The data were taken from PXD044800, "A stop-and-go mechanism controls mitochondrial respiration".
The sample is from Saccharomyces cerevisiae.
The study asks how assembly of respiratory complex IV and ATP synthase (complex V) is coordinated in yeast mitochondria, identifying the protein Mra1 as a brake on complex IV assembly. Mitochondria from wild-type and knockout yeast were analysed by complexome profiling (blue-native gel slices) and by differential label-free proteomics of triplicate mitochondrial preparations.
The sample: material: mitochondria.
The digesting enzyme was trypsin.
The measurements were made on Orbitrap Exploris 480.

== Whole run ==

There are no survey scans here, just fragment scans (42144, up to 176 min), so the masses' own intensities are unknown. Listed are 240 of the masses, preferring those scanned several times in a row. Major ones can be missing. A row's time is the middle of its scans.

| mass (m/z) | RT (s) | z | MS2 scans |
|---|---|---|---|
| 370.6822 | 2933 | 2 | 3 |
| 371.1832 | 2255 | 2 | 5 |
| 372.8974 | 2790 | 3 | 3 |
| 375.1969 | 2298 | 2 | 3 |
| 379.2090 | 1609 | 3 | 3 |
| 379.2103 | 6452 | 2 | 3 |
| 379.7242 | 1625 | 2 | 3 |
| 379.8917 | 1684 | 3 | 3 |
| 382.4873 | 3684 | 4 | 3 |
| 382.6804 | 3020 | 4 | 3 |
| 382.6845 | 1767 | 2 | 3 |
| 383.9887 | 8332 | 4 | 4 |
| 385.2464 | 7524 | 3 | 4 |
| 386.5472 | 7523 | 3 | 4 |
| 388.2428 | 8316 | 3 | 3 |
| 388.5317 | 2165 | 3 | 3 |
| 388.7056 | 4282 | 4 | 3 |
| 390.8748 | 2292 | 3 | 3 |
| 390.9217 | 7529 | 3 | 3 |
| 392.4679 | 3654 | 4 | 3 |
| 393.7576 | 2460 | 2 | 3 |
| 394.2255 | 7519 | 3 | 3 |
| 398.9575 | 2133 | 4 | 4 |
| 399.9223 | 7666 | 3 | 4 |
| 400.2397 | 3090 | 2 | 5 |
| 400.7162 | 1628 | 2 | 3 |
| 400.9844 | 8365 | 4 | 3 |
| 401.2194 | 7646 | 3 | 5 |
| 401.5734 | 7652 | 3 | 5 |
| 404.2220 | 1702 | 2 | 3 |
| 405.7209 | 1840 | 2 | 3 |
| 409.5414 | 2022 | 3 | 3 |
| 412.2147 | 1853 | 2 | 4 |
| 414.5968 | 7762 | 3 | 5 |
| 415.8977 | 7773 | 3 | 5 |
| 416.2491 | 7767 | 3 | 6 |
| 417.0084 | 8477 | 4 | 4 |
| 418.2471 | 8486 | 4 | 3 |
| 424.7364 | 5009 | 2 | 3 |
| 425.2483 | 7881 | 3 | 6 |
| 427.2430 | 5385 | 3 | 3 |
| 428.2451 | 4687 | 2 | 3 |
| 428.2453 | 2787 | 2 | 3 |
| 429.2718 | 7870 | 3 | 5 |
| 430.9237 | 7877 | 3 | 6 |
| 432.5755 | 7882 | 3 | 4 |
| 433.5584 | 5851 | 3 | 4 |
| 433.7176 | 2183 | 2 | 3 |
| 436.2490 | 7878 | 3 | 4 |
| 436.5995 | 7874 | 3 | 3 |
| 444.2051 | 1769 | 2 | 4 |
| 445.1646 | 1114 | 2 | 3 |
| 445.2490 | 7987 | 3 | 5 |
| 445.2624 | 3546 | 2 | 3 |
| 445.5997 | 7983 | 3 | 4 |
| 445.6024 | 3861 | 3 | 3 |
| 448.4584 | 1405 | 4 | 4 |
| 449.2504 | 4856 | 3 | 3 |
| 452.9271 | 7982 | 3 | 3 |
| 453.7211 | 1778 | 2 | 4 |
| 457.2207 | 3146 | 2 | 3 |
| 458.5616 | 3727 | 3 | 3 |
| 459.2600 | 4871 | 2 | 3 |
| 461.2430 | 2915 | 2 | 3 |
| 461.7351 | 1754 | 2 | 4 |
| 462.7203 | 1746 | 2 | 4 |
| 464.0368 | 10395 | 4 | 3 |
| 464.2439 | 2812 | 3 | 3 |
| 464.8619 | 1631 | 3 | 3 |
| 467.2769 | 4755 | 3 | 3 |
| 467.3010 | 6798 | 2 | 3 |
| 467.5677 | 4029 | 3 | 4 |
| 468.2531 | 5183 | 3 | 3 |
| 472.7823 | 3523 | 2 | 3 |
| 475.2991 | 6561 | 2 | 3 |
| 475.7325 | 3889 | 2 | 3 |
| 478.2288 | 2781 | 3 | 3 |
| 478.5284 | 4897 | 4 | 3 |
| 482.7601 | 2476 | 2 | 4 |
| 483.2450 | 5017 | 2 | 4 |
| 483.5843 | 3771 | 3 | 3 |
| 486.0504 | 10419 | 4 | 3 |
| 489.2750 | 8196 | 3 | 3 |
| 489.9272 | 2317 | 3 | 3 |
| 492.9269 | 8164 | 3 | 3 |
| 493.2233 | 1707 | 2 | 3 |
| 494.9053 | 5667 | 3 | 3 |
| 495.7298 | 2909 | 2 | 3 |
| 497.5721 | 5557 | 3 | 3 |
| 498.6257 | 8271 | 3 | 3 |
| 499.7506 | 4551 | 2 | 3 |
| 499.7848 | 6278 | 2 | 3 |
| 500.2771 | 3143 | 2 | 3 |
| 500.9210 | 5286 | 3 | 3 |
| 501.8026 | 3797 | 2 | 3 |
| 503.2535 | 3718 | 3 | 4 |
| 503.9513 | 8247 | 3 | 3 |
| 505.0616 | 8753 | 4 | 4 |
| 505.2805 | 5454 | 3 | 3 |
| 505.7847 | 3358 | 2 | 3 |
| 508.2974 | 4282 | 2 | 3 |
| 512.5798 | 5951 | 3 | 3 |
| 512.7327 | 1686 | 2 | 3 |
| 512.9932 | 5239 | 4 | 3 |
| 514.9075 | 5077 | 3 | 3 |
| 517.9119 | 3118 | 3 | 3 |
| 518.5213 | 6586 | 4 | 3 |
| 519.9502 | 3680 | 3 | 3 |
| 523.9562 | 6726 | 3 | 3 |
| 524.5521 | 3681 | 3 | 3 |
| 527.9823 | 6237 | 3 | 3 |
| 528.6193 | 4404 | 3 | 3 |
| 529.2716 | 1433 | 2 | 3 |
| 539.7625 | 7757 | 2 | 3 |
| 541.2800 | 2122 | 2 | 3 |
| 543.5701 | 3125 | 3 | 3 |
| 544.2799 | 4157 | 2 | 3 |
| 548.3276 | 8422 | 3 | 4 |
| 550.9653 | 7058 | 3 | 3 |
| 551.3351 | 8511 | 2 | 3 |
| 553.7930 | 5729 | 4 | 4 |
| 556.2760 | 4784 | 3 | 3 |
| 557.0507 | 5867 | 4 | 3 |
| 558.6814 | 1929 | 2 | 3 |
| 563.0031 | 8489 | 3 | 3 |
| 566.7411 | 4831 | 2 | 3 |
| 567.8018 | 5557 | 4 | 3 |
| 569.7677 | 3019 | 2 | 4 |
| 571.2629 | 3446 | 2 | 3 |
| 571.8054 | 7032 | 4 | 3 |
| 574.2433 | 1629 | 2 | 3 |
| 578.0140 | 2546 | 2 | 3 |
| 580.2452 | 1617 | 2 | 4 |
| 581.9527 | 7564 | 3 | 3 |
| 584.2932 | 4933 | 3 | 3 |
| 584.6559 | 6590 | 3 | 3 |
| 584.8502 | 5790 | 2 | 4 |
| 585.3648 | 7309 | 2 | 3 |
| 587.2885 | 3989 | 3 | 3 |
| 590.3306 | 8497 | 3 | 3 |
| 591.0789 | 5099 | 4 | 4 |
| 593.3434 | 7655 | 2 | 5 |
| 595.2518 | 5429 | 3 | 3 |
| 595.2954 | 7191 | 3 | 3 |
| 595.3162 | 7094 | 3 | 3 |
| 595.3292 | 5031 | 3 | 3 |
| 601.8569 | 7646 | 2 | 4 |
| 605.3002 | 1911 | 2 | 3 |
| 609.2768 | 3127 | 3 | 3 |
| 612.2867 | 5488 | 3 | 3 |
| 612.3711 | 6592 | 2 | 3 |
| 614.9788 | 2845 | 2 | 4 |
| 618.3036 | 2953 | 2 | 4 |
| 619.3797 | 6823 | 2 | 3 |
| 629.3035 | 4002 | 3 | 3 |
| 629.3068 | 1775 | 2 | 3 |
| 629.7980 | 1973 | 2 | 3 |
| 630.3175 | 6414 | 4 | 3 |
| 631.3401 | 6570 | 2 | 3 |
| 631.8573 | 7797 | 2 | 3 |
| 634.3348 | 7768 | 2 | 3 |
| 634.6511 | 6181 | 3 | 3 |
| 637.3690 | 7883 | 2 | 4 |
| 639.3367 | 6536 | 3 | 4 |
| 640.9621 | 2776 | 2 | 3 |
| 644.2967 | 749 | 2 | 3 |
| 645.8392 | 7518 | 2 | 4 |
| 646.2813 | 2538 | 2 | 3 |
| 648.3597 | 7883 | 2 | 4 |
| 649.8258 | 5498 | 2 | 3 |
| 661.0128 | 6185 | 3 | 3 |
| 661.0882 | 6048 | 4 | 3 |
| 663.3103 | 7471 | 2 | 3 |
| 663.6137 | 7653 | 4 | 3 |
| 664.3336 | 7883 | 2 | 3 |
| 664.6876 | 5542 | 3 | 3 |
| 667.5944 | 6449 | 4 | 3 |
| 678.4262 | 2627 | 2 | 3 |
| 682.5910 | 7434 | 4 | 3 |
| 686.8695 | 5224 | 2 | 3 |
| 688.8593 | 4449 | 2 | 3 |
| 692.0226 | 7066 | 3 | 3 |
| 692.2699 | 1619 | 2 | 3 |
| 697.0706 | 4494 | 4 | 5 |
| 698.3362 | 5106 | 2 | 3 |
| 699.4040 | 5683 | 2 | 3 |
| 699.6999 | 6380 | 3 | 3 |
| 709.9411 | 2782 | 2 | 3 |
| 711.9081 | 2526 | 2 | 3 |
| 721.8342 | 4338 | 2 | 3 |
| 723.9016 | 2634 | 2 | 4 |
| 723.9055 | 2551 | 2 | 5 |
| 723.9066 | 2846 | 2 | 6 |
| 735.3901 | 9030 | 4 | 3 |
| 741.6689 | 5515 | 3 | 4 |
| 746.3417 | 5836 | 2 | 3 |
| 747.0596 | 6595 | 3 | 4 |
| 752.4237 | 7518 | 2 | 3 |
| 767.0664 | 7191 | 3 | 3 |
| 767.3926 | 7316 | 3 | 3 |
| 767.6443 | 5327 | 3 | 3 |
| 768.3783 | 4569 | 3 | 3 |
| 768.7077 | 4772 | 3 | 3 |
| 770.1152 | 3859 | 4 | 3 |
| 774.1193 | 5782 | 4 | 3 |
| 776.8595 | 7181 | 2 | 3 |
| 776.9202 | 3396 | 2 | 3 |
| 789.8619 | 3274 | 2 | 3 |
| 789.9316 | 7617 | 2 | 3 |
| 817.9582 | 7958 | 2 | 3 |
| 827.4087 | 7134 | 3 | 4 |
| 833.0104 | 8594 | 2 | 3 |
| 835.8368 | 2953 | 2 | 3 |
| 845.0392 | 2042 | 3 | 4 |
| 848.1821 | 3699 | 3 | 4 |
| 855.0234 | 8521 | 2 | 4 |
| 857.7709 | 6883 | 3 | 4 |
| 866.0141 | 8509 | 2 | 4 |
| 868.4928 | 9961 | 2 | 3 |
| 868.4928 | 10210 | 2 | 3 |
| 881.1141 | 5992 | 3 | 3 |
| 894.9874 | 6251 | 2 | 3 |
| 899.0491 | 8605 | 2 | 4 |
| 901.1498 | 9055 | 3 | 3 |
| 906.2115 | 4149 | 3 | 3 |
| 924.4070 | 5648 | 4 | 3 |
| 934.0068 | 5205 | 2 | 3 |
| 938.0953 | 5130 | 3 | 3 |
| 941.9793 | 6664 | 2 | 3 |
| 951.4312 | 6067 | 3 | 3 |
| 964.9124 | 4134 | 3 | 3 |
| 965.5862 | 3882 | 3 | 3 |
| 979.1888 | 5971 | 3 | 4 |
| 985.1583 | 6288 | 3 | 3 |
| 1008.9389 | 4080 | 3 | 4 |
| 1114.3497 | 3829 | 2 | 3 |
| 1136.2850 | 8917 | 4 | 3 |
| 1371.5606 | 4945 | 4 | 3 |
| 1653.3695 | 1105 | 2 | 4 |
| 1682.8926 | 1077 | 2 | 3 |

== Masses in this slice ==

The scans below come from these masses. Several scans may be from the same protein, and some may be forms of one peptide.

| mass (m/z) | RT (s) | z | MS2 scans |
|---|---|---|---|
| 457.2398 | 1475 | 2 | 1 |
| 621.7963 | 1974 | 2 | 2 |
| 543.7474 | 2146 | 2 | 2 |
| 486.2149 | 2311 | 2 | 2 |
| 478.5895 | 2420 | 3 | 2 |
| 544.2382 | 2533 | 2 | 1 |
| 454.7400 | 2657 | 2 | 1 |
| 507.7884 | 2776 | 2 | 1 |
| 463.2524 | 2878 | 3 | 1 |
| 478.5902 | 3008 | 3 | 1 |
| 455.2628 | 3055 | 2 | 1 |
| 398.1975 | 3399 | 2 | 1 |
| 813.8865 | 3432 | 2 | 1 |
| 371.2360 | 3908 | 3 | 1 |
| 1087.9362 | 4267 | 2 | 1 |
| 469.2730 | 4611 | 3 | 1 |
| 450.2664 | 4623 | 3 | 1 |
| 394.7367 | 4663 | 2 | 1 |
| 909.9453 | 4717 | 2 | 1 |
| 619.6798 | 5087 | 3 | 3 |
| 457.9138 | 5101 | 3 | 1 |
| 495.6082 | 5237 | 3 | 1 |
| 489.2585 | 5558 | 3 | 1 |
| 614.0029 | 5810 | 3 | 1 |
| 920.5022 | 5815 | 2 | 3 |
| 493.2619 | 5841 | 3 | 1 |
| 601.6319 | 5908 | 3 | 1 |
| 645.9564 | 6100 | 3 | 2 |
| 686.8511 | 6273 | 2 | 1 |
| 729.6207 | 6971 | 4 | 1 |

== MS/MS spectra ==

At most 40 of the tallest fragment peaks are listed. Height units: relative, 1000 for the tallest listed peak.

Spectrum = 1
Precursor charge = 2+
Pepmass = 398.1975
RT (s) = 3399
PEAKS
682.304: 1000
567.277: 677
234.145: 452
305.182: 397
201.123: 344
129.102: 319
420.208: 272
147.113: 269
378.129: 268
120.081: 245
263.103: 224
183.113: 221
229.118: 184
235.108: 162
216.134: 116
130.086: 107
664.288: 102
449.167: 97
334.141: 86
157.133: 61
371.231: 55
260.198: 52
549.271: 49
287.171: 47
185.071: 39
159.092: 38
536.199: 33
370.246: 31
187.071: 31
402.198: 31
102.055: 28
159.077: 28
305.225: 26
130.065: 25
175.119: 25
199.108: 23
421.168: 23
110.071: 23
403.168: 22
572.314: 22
Suggested sequence: LDFDASK (0.99)
Peak assignments:
120.081 imm F
129.102 y1-H2O
130.086 y1-NH3
147.113 y1
159.077 internal-AS
187.071 internal-DA
201.123 a2
216.134 y2-H2O
229.118 b2
234.145 y2
235.108 internal-DF-CO
263.103 internal-DF
287.171 y3-H2O
305.182 y3
334.141 internal-FDA
378.129 internal-DFD
402.198 y4-H2O
420.208 y4
449.167 internal-DFDA
549.271 y5-H2O
567.277 y5
664.288 y6-H2O
682.304 y6

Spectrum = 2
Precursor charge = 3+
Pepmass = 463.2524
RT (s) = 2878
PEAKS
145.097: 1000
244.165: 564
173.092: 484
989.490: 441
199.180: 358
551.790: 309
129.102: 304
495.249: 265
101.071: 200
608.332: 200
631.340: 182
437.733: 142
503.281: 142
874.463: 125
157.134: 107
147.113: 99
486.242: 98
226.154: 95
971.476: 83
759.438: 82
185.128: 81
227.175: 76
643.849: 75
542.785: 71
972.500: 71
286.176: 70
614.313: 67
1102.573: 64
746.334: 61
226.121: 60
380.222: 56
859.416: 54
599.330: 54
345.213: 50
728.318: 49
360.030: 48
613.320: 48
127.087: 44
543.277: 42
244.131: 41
Suggested sequence: TALIDDKQSATPK (0.99)
Peak assignments:
101.071 imm Q
129.102 y1-H2O
145.097 a2
147.113 y1
157.134 internal-AL-CO
173.092 b2
185.128 internal-AL
199.180 internal-LI-CO
226.154 y2-H2O
227.175 internal-LI
244.131 internal-DK
244.165 y2
286.176 b3
345.213 y3
380.222 y7++
437.733 y8++
486.242 y9-H2O++
495.249 y9++
503.281 y5
542.785 y10-H2O++
543.277 y10-NH3++
551.790 y10++
599.330 y11-H2O++
608.332 y11++
614.313 y6-NH3
631.340 y6
643.849 y12++
759.438 y7
874.463 y8
971.476 y9-H2O
972.500 b9
989.490 y9
1102.573 y10

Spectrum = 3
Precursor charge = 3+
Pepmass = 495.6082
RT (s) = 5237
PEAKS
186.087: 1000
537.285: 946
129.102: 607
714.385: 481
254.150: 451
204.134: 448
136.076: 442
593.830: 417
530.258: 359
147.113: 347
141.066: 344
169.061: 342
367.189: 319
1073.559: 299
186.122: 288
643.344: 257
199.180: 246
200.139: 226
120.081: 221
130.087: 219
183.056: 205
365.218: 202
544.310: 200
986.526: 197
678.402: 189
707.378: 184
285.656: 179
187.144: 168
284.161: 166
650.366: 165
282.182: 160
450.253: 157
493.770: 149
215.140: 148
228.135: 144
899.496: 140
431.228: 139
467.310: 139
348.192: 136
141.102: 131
Suggested sequence: ANLLSSK(cam)ALYYGK (0.90)
Peak assignments:
129.102 y1-H2O
130.087 y1-NH3
136.076 imm Y
147.113 y1
169.061 b2-NH3
186.087 b2
186.122 y2-H2O
200.139 internal-NL-CO
204.134 y2
228.135 internal-NL
348.192 internal-ALY
431.228 internal-SSK(cam)A
450.253 y7++
493.770 y8++
530.258 y4
537.285 y9++
593.830 y10++
643.344 y5
650.366 y11++
714.385 y6
899.496 y7
986.526 y8
1073.559 y9

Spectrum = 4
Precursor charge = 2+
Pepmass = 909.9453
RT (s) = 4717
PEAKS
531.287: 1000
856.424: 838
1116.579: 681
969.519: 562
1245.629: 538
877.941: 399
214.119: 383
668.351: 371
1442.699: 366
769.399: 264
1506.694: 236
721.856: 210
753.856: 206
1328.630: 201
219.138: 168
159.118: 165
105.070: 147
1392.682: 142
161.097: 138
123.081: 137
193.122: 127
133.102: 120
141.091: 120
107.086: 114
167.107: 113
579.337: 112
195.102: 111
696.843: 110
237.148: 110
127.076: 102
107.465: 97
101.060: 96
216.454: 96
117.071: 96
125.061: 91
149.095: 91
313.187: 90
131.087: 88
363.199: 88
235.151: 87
Suggested sequence: GGVVNM(ox)EFLSTHPASTR (0.99)
Peak assignments:
214.119 b3
313.187 b4
363.199 y3
531.287 y5
668.351 y6
696.843 y12++
721.856 y13-CH4SO++
753.856 y13++
769.399 y7
856.424 y8
969.519 y9
1116.579 y10
1245.629 y11
1392.682 y12
1442.699 y13-CH4SO
1506.694 y13

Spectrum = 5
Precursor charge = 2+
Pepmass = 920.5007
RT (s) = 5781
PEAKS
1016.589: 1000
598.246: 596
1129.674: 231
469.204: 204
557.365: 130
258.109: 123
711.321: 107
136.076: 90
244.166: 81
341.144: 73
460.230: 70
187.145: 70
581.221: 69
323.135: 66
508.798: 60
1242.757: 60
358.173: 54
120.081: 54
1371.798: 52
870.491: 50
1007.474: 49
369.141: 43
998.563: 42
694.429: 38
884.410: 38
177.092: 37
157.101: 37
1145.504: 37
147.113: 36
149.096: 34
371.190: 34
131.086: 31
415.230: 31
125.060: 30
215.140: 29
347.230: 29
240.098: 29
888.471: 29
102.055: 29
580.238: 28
Suggested sequence: (pyro)-QTQQEILPPQHPLSIK (0.99)
Peak assignments:
102.055 imm E
147.113 y1
240.098 internal-QE-H2O
258.109 internal-QE
323.135 b3-H2O
341.144 b3
347.230 y3
358.173 internal-TQQ
371.190 internal-QEI
460.230 internal-PPQH
469.204 b4
508.798 y9++
557.365 y5
580.238 b5-H2O
581.221 b5-NH3
598.246 b5
694.429 y6
1016.589 y9
1129.674 y10
1242.757 y11
1371.798 y12

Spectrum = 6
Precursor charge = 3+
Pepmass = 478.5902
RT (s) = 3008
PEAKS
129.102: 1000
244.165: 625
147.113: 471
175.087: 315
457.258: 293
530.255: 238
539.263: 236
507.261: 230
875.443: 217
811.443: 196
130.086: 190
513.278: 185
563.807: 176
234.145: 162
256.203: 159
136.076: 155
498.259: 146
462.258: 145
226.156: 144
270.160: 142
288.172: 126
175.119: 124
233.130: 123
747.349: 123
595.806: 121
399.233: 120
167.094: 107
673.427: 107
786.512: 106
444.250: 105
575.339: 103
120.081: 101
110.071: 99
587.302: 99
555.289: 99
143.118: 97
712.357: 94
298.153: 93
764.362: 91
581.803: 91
Suggested sequence: RIENM(ox)SKW(ox)LPK (0.90)
Peak assignments:
129.102 y1-H2O
130.086 y1-NH3
147.113 y1
226.156 y2-H2O
244.165 y2
399.233 b3
457.258 precursor-CH4SO+++
513.278 b4
530.255 b8-H2O++
539.263 b8++
595.806 b9++
747.349 b6
811.443 b7-CH4SO
875.443 b7

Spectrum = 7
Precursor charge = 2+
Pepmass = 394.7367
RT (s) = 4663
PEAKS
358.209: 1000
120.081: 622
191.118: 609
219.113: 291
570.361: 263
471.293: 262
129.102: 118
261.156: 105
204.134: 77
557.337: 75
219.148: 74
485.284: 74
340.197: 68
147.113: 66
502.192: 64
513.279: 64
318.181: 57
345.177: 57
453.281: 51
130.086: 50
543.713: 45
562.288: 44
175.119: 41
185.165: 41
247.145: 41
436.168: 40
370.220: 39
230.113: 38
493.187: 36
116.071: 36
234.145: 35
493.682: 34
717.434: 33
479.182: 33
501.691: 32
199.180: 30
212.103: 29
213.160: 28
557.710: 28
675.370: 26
Suggested sequence: AFVLPGGK (0.99)
Peak assignments:
120.081 imm F
129.102 y1-H2O
130.086 y1-NH3
147.113 y1
185.165 internal-VL-CO
191.118 a2
204.134 y2
212.103 internal-PGG
213.160 internal-VL
219.113 b2
219.148 internal-FV-CO
247.145 internal-FV
261.156 y3
318.181 b3
340.197 y4-H2O
358.209 y4
471.293 y5
570.361 y6
717.434 y7

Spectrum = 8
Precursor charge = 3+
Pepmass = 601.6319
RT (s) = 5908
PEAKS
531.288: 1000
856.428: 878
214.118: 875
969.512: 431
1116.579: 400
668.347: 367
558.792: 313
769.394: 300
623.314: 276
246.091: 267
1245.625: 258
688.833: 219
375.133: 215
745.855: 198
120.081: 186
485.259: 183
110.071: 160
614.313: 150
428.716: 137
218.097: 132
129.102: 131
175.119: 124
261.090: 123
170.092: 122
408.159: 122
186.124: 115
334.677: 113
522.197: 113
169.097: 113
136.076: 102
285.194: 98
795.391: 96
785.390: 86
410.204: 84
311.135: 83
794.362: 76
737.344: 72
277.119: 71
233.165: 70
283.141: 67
Against scan 4, this peptide measures about 16.00 Da lighter. Recurring here: that scan's b3, y5, y6, y7, y8, y9, y10 and y11. Shifted by that mass, divided by the ion's charge: scan 4's y12++ to 688.833, y13++ to 745.855.
Suggested sequence: GGVVNMEFLSTHPASTR (0.99)
Peak assignments:
110.071 imm H
120.081 imm F
169.097 internal-PA
175.119 y1
186.124 a3
214.118 b3
218.097 internal-NM-CO
246.091 internal-NM
261.090 internal-ME
277.119 internal-EF
334.677 y6++
375.133 internal-NME
408.159 internal-MEF
410.204 b5-NH3
428.716 y8++
485.259 y9++
531.288 y5
558.792 y10++
614.313 y11-H2O++
623.314 y11++
668.347 y6
688.833 y12++
737.344 y13-NH3++
745.855 y13++
769.394 y7
795.391 y14++
856.428 y8
969.512 y9
1116.579 y10
1245.625 y11

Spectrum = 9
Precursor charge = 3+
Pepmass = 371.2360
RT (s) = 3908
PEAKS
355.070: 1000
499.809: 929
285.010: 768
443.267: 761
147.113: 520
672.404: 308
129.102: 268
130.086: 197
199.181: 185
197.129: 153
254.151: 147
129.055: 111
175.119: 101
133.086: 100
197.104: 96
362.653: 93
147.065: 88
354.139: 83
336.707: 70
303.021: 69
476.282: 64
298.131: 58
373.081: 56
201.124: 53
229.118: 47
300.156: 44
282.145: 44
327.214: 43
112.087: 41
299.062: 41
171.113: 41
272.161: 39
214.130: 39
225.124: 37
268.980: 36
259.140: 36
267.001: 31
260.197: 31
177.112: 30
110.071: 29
Suggested sequence: LLGRPVSITR (0.99)
Peak assignments:
112.087 imm R-NH3
175.119 y1
199.181 a2
259.140 y2-NH3
327.214 internal-LGR
336.707 y6++
443.267 y8++
476.282 y4
499.809 y9++
672.404 y6

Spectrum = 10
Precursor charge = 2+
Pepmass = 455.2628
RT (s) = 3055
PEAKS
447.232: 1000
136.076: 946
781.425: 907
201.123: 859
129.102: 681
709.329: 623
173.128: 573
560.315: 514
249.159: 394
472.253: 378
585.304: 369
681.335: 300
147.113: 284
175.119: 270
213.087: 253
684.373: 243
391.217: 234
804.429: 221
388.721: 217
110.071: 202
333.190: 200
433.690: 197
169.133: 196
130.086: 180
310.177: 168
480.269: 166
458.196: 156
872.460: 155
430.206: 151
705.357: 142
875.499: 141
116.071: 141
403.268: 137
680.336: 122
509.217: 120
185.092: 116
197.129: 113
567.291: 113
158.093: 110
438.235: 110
Suggested sequence: KPVFQYK (0.99)
Peak assignments:
129.102 y1-H2O
130.086 y1-NH3
136.076 imm Y
147.113 y1
310.177 y2
391.217 y6++
438.235 y3
472.253 internal-PVFQ
567.291 y4-H2O
585.304 y4
684.373 y5
781.425 y6
Another precursor seems to contribute: M(ox)KKVSDVLNASR (3+), giving y1 175.119, y3 333.190, y4 447.232, y5 560.315, b6 705.357, b7 804.429

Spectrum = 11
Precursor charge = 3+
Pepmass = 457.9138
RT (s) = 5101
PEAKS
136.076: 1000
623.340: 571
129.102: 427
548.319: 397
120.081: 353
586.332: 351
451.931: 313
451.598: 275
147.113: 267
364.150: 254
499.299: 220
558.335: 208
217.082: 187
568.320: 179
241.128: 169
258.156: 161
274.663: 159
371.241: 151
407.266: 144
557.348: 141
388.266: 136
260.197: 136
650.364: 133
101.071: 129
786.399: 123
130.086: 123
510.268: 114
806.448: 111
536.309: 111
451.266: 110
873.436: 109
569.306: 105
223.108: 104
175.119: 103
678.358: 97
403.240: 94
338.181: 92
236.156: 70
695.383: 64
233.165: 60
Suggested sequence: TRLQSYSEFIK (0.99)
Peak assignments:
101.071 imm Q
120.081 imm F
129.102 y1-H2O
130.086 y1-NH3
136.076 imm Y
147.113 y1
217.082 internal-SE
241.128 b2-NH3
258.156 b2
260.197 y2
364.150 internal-SEF
371.241 b3
407.266 y3
499.299 b4
536.309 y4
558.335 a5
568.320 b5-H2O
569.306 b5-NH3
586.332 b5
623.340 y5
786.399 y6
873.436 y7

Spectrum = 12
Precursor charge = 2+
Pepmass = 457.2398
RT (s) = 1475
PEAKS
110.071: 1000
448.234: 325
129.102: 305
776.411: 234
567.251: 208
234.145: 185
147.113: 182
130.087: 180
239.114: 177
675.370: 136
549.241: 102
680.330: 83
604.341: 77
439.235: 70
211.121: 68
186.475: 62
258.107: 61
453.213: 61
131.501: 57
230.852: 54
Suggested sequence: HTAE(me)NLSK (0.90)
Peak assignments:
110.071 imm H
129.102 y1-H2O
130.087 y1-NH3
147.113 y1
211.121 a2
234.145 y2
239.114 b2
258.107 internal-E(me)N
448.234 precursor-H2O++
453.213 b4
549.241 b5-H2O
567.251 b5
604.341 y5
675.370 y6
680.330 b6
776.411 y7

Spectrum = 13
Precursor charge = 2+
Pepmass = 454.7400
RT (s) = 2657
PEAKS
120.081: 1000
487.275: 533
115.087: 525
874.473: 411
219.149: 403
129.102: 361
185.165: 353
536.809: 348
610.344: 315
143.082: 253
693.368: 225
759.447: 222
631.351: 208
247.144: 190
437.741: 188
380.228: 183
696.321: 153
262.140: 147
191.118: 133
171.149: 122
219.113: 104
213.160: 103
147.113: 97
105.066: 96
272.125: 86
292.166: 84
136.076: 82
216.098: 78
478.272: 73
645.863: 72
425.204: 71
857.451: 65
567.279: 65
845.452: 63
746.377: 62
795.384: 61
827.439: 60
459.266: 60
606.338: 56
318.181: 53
Suggested sequence: IVEAAYKD (0.85); alternatively none of these (0.15)
Peak assignments:
136.076 imm Y
185.165 a2
213.160 b2
262.140 y2
425.204 y3
567.279 y5
696.321 y6
795.384 y7

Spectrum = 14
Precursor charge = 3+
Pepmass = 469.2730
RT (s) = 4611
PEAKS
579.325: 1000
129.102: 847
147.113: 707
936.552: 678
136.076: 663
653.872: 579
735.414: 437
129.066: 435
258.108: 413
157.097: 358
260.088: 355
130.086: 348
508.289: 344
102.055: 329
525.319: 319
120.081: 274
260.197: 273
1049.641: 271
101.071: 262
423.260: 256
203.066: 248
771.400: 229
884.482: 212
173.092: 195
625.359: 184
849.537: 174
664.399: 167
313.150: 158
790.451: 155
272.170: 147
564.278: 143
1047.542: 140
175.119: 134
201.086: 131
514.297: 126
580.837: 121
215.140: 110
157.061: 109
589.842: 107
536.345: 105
Suggested sequence: VGAEISK(cam)QIYLK (0.75); alternatively none of these (0.25)
Peak assignments:
101.071 imm Q
102.055 imm E
129.066 internal-GA
129.102 a2
130.086 y1-NH3
136.076 imm Y
147.113 y1
157.097 b2
173.092 internal-AE-CO
201.086 internal-AE
258.108 internal-GAE
260.197 y2
423.260 y3
514.297 internal-ISK(cam)Q
525.319 y8++
536.345 y4
580.837 y9-H2O++
589.842 y9++
625.359 y10++
653.872 y11++
664.399 y5
936.552 y7
1049.641 y8

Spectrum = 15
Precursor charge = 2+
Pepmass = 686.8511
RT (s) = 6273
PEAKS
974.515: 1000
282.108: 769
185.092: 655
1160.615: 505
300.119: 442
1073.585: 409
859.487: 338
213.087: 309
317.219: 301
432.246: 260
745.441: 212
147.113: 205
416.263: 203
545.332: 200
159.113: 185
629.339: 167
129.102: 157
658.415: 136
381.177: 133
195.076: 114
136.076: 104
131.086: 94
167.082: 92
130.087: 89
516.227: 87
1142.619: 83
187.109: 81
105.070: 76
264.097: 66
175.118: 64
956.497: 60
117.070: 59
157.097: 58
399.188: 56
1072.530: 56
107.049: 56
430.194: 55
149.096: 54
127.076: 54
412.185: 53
Suggested sequence: DPSVDNSLLDGIK (0.99)
Peak assignments:
129.102 y1-H2O
130.087 y1-NH3
147.113 y1
159.113 internal-SV-CO
185.092 a2
187.109 internal-SV
195.076 b2-H2O
213.087 b2
282.108 b3-H2O
300.119 b3
317.219 y3
381.177 b4-H2O
399.188 b4
430.194 internal-DNSL
432.246 y4
545.332 y5
629.339 y12++
658.415 y6
745.441 y7
859.487 y8
956.497 y9-H2O
974.515 y9
1073.585 y10
1160.615 y11

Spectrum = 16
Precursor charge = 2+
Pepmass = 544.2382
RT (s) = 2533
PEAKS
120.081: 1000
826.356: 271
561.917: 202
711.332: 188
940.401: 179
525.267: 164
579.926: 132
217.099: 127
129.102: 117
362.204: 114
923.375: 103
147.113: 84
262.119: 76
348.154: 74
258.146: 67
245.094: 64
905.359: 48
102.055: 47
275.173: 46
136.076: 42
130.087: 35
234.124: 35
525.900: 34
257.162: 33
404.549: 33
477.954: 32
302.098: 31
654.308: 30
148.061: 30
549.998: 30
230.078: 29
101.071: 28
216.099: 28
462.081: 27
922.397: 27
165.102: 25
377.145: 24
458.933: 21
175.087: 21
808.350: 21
Suggested sequence: FNN(deam)GEYSQK (0.99)
Peak assignments:
101.071 imm Q
102.055 imm E
120.081 imm F
129.102 y1-H2O
130.087 y1-NH3
136.076 imm Y
147.113 y1
216.099 internal-SQ
230.078 internal-NN(deam)
234.124 a2
245.094 b2-NH3
257.162 y2-H2O
258.146 y2-NH3
262.119 b2
275.173 y2
302.098 internal-N(deam)GE
362.204 y3
377.145 b3
525.267 y4
654.308 y5
711.332 y6
808.350 y7-H2O
826.356 y7
922.397 y8-H2O
923.375 y8-NH3
940.401 y8

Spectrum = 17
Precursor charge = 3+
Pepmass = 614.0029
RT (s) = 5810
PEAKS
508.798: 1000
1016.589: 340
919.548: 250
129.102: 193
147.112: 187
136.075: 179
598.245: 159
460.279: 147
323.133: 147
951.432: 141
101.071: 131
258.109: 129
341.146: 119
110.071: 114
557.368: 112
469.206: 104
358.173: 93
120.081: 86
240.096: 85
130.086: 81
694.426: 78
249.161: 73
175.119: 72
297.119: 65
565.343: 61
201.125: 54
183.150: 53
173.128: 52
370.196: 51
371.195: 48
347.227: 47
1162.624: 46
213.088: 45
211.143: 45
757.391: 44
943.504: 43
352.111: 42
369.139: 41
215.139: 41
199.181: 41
The same neutral mass as scan 5, at another charge and at about the same time. Shared peaks include that scan's b4, b5, y1, y3, y5, y6, y9 and y9++.
Suggested sequence: (pyro)-QTQQEILPPQHPLSIK (0.99)
Peak assignments:
101.071 imm Q
110.071 imm H
129.102 y1-H2O
130.086 y1-NH3
147.112 y1
173.128 internal-LS-CO
183.150 internal-LP-CO
201.125 internal-LS
211.143 internal-LP
213.088 b2
240.096 internal-QE-H2O
258.109 internal-QE
323.133 b3-H2O
341.146 b3
347.227 y3
358.173 internal-TQQ
371.195 internal-QEI
460.279 y8++
469.206 b4
508.798 y9++
557.368 y5
565.343 y10++
598.245 b5
694.426 y6
919.548 y8
1016.589 y9

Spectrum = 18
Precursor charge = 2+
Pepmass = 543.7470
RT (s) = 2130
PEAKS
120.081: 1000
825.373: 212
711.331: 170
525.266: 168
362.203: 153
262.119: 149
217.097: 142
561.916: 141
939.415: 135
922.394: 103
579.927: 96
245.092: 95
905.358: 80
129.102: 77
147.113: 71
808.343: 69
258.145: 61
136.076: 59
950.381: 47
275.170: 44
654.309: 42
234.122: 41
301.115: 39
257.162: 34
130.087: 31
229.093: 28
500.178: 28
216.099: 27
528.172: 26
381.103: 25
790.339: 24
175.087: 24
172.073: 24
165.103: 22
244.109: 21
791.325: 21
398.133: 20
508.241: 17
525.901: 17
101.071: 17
Against scan 16, the neutral mass is about 0.98 Da lighter. The peaks in common include scan 16's b2, y1, y2, y3, y4, y5 and y6. Shifted by that mass: scan 16's y7 to 825.373, y8 to 939.415.
Suggested sequence: FNNGEYSQK (0.99)
Peak assignments:
101.071 imm Q
120.081 imm F
129.102 y1-H2O
130.087 y1-NH3
136.076 imm Y
147.113 y1
172.073 internal-NG
216.099 internal-SQ
229.093 internal-NN
234.122 a2
244.109 b2-H2O
245.092 b2-NH3
257.162 y2-H2O
258.145 y2-NH3
262.119 b2
275.170 y2
301.115 internal-NGE
362.203 y3
508.241 y4-NH3
525.266 y4
654.309 y5
711.331 y6
808.343 y7-NH3
825.373 y7
922.394 y8-NH3
939.415 y8

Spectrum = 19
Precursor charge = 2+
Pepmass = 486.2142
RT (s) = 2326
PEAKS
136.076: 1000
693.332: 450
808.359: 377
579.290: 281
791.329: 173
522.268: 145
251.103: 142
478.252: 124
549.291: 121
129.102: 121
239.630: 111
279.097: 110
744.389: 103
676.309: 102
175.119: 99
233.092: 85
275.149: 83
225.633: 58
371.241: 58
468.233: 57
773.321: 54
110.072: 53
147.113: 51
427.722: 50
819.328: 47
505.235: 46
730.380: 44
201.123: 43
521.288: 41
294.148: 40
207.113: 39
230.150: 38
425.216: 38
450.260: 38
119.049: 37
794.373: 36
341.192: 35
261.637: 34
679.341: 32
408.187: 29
Suggested sequence: YDNGPSYR (0.99)
Peak assignments:
136.076 imm Y
175.119 y1
251.103 a2
261.637 y4++
279.097 b2
408.187 y3-NH3
425.216 y3
522.268 y4
579.290 y5
676.309 y6-NH3
693.332 y6
791.329 y7-NH3
808.359 y7

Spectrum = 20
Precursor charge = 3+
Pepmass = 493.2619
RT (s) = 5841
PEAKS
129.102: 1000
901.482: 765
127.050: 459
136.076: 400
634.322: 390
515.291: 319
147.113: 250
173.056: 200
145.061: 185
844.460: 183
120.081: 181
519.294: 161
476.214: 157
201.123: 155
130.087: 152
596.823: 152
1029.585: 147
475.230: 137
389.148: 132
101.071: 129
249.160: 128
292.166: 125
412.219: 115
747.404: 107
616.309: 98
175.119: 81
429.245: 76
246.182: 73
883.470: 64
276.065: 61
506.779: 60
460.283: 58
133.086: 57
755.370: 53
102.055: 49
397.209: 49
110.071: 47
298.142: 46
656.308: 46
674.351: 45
Suggested sequence: GDLYKGPIDC(cam)LVK (0.99)
Peak assignments:
129.102 y1-H2O
130.087 y1-NH3
136.076 imm Y
145.061 a2
147.113 y1
173.056 b2
246.182 y2
276.065 internal-DC(cam)
292.166 internal-YK
389.148 internal-IDC(cam)
506.779 y9-NH3++
515.291 y9++
519.294 y4
596.823 y10++
616.309 b6-H2O
634.322 b6
747.404 y6
844.460 b8
883.470 y8-H2O
901.482 y8
1029.585 y9

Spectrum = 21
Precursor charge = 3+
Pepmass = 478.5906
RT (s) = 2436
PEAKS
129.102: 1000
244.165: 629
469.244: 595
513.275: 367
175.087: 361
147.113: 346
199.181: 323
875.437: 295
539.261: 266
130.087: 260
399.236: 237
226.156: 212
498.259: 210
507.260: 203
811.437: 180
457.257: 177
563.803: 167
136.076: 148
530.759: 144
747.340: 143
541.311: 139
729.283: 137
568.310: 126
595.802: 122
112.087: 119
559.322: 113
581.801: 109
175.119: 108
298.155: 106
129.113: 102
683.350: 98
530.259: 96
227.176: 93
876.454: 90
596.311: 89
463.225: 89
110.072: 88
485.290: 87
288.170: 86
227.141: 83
The same precursor as scan 6, but 10 min earlier. Shared peaks include scan 6's b3, b4, b6, b7, b8++, b9++, y1 and y2.
Suggested sequence: RIENM(ox)SKW(ox)LPK (0.90)
Peak assignments:
112.087 imm R-NH3
129.102 y1-H2O
129.113 a1
130.087 y1-NH3
147.113 y1
226.156 y2-H2O
227.141 y2-NH3
244.165 y2
399.236 b3
457.257 precursor-CH4SO+++
513.275 b4
530.259 b8-H2O++
539.261 b8++
541.311 y4-H2O
559.322 y4
595.802 b9++
596.311 b5-CH4SO
683.350 b6-CH4SO
747.340 b6
811.437 b7-CH4SO
875.437 b7

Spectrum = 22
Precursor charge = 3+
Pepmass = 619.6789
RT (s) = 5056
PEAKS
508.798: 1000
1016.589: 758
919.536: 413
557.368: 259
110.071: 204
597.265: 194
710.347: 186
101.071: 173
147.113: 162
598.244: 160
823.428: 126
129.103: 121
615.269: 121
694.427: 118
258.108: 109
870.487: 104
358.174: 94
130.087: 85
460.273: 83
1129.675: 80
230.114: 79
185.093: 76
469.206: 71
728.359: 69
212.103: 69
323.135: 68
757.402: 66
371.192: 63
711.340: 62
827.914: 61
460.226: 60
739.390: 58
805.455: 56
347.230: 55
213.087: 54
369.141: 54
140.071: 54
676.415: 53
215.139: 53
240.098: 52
Relative to scan 17, this peptide measures about 17.03 Da heavier. Recurring here: scan 17's y1, y3, y5, y6, y8, y8++, y9 and y9++. Shifted by that mass: that scan's b2 to 230.114, b3 to 358.174, b5 to 615.269.
Suggested sequence: QTQQEILPPQHPLSIK (0.99)
Peak assignments:
101.071 a1
110.071 imm H
129.103 y1-H2O
130.087 y1-NH3
147.113 y1
212.103 b2-H2O
213.087 b2-NH3
230.114 b2
240.098 internal-QE-H2O
258.108 internal-QE
347.230 y3
358.174 b3
371.192 internal-QEI
460.273 y8++
469.206 b4-NH3
508.798 y9++
557.368 y5
597.265 b5-H2O
598.244 b5-NH3
615.269 b5
676.415 y6-H2O
694.427 y6
710.347 b6-H2O
711.340 b6-NH3
728.359 b6
805.455 y7-NH3
823.428 b7-H2O
919.536 y8
1016.589 y9
1129.675 y10

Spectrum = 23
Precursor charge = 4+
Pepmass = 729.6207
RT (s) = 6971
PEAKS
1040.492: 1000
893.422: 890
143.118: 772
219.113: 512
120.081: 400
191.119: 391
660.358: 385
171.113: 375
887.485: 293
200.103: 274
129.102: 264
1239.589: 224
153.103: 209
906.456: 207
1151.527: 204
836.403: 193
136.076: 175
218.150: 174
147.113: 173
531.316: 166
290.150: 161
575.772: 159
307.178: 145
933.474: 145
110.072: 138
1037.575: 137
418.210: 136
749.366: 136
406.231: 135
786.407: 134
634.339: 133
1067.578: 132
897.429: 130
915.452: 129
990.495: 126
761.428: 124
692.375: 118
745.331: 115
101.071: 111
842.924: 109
Suggested sequence: VNGIKEDPFTDQSTAFQYLYKPTPR (0.60); alternatively none of these (0.40)
Peak assignments:
101.071 imm Q
120.081 imm F
136.076 imm Y
692.375 y11++
761.428 y6
786.407 y13++
836.403 b8-NH3
1037.575 y8

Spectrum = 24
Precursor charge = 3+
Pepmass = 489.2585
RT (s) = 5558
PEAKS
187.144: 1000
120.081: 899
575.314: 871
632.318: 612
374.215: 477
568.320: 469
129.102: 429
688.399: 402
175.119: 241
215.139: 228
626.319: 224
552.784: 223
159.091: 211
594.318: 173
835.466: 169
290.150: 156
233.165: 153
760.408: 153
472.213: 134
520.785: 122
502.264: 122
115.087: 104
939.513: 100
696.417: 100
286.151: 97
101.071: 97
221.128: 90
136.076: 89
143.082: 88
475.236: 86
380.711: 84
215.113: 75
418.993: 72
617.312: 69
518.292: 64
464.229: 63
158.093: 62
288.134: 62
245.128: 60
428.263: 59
Suggested sequence: TLFTGWKPNM(ox)VR (0.99)
Peak assignments:
120.081 imm F
158.093 y1-NH3
159.091 imm W
175.119 y1
187.144 a2
215.139 b2
380.711 y6++
502.264 y8++
520.785 y9-CH4SO++
552.784 y9++
568.320 y5-CH4SO
594.318 y10-CH4SO++
617.312 y10-H2O++
626.319 y10++
632.318 y5
696.417 y6-CH4SO
760.408 y6
939.513 y8-CH4SO

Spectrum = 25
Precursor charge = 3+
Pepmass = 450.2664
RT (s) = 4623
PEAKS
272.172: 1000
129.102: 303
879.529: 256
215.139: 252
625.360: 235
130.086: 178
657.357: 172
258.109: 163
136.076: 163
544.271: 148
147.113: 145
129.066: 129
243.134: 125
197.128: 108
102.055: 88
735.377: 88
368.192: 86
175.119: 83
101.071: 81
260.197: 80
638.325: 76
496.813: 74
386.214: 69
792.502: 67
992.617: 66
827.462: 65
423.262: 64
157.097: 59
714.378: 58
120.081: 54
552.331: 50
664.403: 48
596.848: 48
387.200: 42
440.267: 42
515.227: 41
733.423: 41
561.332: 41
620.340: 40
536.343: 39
Suggested sequence: VGAEISKQIYLK (0.99)
Peak assignments:
101.071 imm Q
102.055 imm E
129.102 a2
130.086 y1-NH3
136.076 imm Y
147.113 y1
157.097 b2
258.109 internal-GAE
260.197 y2
423.262 y3
440.267 y7++
496.813 y8++
536.343 y4
552.331 y9-H2O++
561.332 y9++
596.848 y10++
625.360 y11++
664.403 y5
792.502 y6
879.529 y7
992.617 y8

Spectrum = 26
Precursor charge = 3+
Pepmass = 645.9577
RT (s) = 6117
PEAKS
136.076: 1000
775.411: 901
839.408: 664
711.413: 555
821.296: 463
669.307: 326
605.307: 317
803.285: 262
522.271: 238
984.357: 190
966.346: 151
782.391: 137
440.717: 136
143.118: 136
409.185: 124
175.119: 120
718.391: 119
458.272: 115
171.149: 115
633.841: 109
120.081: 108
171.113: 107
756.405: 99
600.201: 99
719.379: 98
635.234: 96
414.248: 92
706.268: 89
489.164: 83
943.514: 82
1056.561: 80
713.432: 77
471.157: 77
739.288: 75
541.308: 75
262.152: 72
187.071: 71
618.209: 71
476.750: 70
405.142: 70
Suggested sequence: QM(ox)ETEADYIGLMIM(diox)SR (0.45); alternatively QM(ox)ETEADYIGLM(diox)IMSR (0.40)
Positional isomers that this scan does not fully resolve.
Peak assignments (best match):
136.076 imm Y
143.118 internal-IG-CO
171.113 internal-IG
175.119 y1
187.071 internal-AD
262.152 y2
405.142 b3
476.750 y8++
489.164 b4-NH3
618.209 b5-NH3
635.234 b5
669.307 y5
706.268 b6
782.391 y6
803.285 b7-H2O
821.296 b7
839.408 y7
966.346 b8-H2O
984.357 b8

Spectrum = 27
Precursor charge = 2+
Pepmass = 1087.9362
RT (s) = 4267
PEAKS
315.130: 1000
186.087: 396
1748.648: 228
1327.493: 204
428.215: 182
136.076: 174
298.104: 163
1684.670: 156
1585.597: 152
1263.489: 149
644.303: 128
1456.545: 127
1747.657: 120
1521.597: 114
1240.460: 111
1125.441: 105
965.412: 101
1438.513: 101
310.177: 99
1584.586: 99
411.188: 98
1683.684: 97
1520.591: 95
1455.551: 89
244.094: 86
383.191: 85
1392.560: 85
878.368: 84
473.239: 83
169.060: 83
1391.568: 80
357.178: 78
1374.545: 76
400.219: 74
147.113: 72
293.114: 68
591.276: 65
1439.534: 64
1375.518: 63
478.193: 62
Suggested sequence: ANEIYEQSDC(cam)SSM(ox)GNYYK (0.99)
Peak assignments:
136.076 imm Y
147.113 y1
169.060 b2-NH3
186.087 b2
244.094 internal-NE
293.114 internal-YE
298.104 b3-NH3
310.177 y2
315.130 b3
357.178 internal-NEI
400.219 a4
411.188 b4-NH3
428.215 b4
473.239 y3
591.276 b5
644.303 y5
878.368 y7
965.412 y8
1125.441 y9
1240.460 y10
1263.489 y11-CH4SO
1327.493 y11
1438.513 y12-NH3
1455.551 y12
1456.545 y12 13C
1520.591 y13-CH4SO
1521.597 y13-CH4SO 13C
1584.586 y13
1585.597 y13 13C
1747.657 y14
1748.648 y14 13C

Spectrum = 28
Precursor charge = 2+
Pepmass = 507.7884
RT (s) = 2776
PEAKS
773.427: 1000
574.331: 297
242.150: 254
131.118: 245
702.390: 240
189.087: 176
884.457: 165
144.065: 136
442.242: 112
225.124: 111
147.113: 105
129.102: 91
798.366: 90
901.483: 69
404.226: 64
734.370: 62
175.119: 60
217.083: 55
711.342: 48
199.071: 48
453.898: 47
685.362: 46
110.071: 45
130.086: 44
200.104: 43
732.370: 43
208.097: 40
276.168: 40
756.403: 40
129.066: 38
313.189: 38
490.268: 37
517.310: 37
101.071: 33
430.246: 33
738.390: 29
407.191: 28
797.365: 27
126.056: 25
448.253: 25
Suggested sequence: LQAQGLQTR (0.99)
Peak assignments:
101.071 imm Q
175.119 y1
200.104 internal-QA
225.124 b2-NH3
242.150 b2
276.168 y2
313.189 b3
404.226 y3
442.242 y8-H2O++
517.310 y4
574.331 y5
685.362 y6-NH3
702.390 y6
756.403 y7-NH3
773.427 y7
884.457 y8-NH3
901.483 y8

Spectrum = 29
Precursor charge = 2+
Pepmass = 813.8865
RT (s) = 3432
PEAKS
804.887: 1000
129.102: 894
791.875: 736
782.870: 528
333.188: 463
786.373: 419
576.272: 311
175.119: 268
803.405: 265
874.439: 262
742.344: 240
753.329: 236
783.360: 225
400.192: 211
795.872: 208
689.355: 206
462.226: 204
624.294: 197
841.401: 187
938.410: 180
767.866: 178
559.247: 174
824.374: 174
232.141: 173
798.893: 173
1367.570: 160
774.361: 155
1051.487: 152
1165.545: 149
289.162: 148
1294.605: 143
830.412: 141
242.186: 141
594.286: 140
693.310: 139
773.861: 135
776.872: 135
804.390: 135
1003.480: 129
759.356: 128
Suggested sequence: no confident match

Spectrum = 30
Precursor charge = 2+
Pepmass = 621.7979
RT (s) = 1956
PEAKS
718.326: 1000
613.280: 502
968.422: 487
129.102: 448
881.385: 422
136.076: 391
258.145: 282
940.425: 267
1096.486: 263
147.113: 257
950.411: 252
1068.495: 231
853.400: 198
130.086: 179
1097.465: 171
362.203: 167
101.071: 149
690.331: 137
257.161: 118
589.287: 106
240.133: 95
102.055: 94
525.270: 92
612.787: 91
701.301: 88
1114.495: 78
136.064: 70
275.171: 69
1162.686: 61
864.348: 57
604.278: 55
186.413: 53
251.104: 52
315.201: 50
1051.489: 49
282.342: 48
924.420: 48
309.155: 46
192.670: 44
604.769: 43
Compared with scan 18, this peptide measures about 156.10 Da heavier. Recurring here: scan 18's y1, y2, y3 and y4.
Suggested sequence: RFNNGEYSQK (0.99)
Peak assignments:
101.071 imm Q
102.055 imm E
129.102 y1-H2O
130.086 y1-NH3
136.076 imm Y
147.113 y1
251.104 internal-YS
257.161 y2-H2O
258.145 y2-NH3
275.171 y2
362.203 y3
525.270 y4
589.287 b5
612.787 precursor-H2O++
613.280 precursor-NH3++
690.331 a6
701.301 b6-NH3
718.326 b6
853.400 a7
881.385 b7
940.425 a8
950.411 b8-H2O
968.422 b8
1096.486 b9

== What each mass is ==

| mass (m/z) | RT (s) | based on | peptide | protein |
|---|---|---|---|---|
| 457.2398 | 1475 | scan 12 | HTAE(me)NLSK | OMA1 |
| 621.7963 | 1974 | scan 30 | RFNNGEYSQK | OMA1 |
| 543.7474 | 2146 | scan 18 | FNNGEYSQK | OMA1 |
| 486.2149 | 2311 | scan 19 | YDNGPSYR | OMA1 |
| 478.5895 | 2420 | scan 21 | RIENM(ox)SKW(ox)LPK | OMA1 |
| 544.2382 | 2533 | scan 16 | FNN(deam)GEYSQK | OMA1 |
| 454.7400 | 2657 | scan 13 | IVEAAYKD | OMA1 |
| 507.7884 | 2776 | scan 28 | LQAQGLQTR | YIA6 |
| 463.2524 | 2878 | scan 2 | TALIDDKQSATPK | CTP1 |
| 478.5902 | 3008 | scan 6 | RIENM(ox)SKW(ox)LPK | OMA1 |
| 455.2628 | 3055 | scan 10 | KPVFQYK | YNR040W |
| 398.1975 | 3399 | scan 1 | LDFDASK | DIC1 (or a close relative) |
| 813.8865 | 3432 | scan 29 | unassigned | - |
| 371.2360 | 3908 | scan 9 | LLGRPVSITR | YNR040W |
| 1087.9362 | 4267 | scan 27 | ANEIYEQSDC(cam)SSM(ox)GNYYK | OMA1 |
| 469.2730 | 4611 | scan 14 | VGAEISK(cam)QIYLK (uncertain) | ATP20, if the peptide is right |
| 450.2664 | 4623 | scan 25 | VGAEISKQIYLK | ATP20 |
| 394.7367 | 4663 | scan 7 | AFVLPGGK | OMA1 |
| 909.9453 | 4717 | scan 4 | GGVVNM(ox)EFLSTHPASTR | OMA1 |
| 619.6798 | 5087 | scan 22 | QTQQEILPPQHPLSIK | OMA1 |
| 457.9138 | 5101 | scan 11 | TRLQSYSEFIK | OAC1 |
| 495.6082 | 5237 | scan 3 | ANLLSSK(cam)ALYYGK | ATP20 |
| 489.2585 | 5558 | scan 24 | TLFTGWKPNM(ox)VR | DIC1 |
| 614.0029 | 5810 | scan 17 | (pyro)-QTQQEILPPQHPLSIK | OMA1 |
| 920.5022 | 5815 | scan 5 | (pyro)-QTQQEILPPQHPLSIK | OMA1 |
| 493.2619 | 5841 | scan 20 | GDLYKGPIDC(cam)LVK | OAC1 |
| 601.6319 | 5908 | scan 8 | GGVVNMEFLSTHPASTR | OMA1 |
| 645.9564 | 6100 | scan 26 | QM(ox)ETEADYIGLMIM(diox)SR (site uncertain) | OMA1 |
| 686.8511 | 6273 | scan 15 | DPSVDNSLLDGIK | OMA1 |
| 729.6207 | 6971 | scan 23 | VNGIKEDPFTDQSTAFQYLYKPTPR (uncertain) | MRX7, if the peptide is right |

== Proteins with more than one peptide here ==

- Scans 1 and 24: 2 peptides of Mitochondrial dicarboxylate transporter (DIC1, Q06143). These scans cover residues 166-177 and 200-206 of its 298 residues. 1 of the peptides could also come from a close relative.
- Scans 3 and 25: 2 peptides of ATP synthase subunit g, mitochondrial (ATP20, Q12233). These scans cover residues 16-40 of its 115 residues. Scan 14 may belong here too.
- Scans 4, 5, 6, 7, 8, 12, 13, 15, 16, 17, 18, 19, 21, 22, 26, 27 and 30: 12 peptides of Mitochondrial metalloendopeptidase OMA1 (OMA1, P36163). These scans cover residues 35-52, 116-131, 139-158, 173-180, 212-219, 255-270 and 295-340 of its 345 residues.
- Scans 9 and 10: 2 peptides of Uncharacterized protein YNR040W (YNR040W, P53736). These scans cover residues 31-37 and 139-148 of its 256 residues.
- Scans 11 and 20: 2 peptides of Mitochondrial oxaloacetate transport protein (OAC1, P32332). These scans cover residues 154-164 and 262-274 of its 324 residues.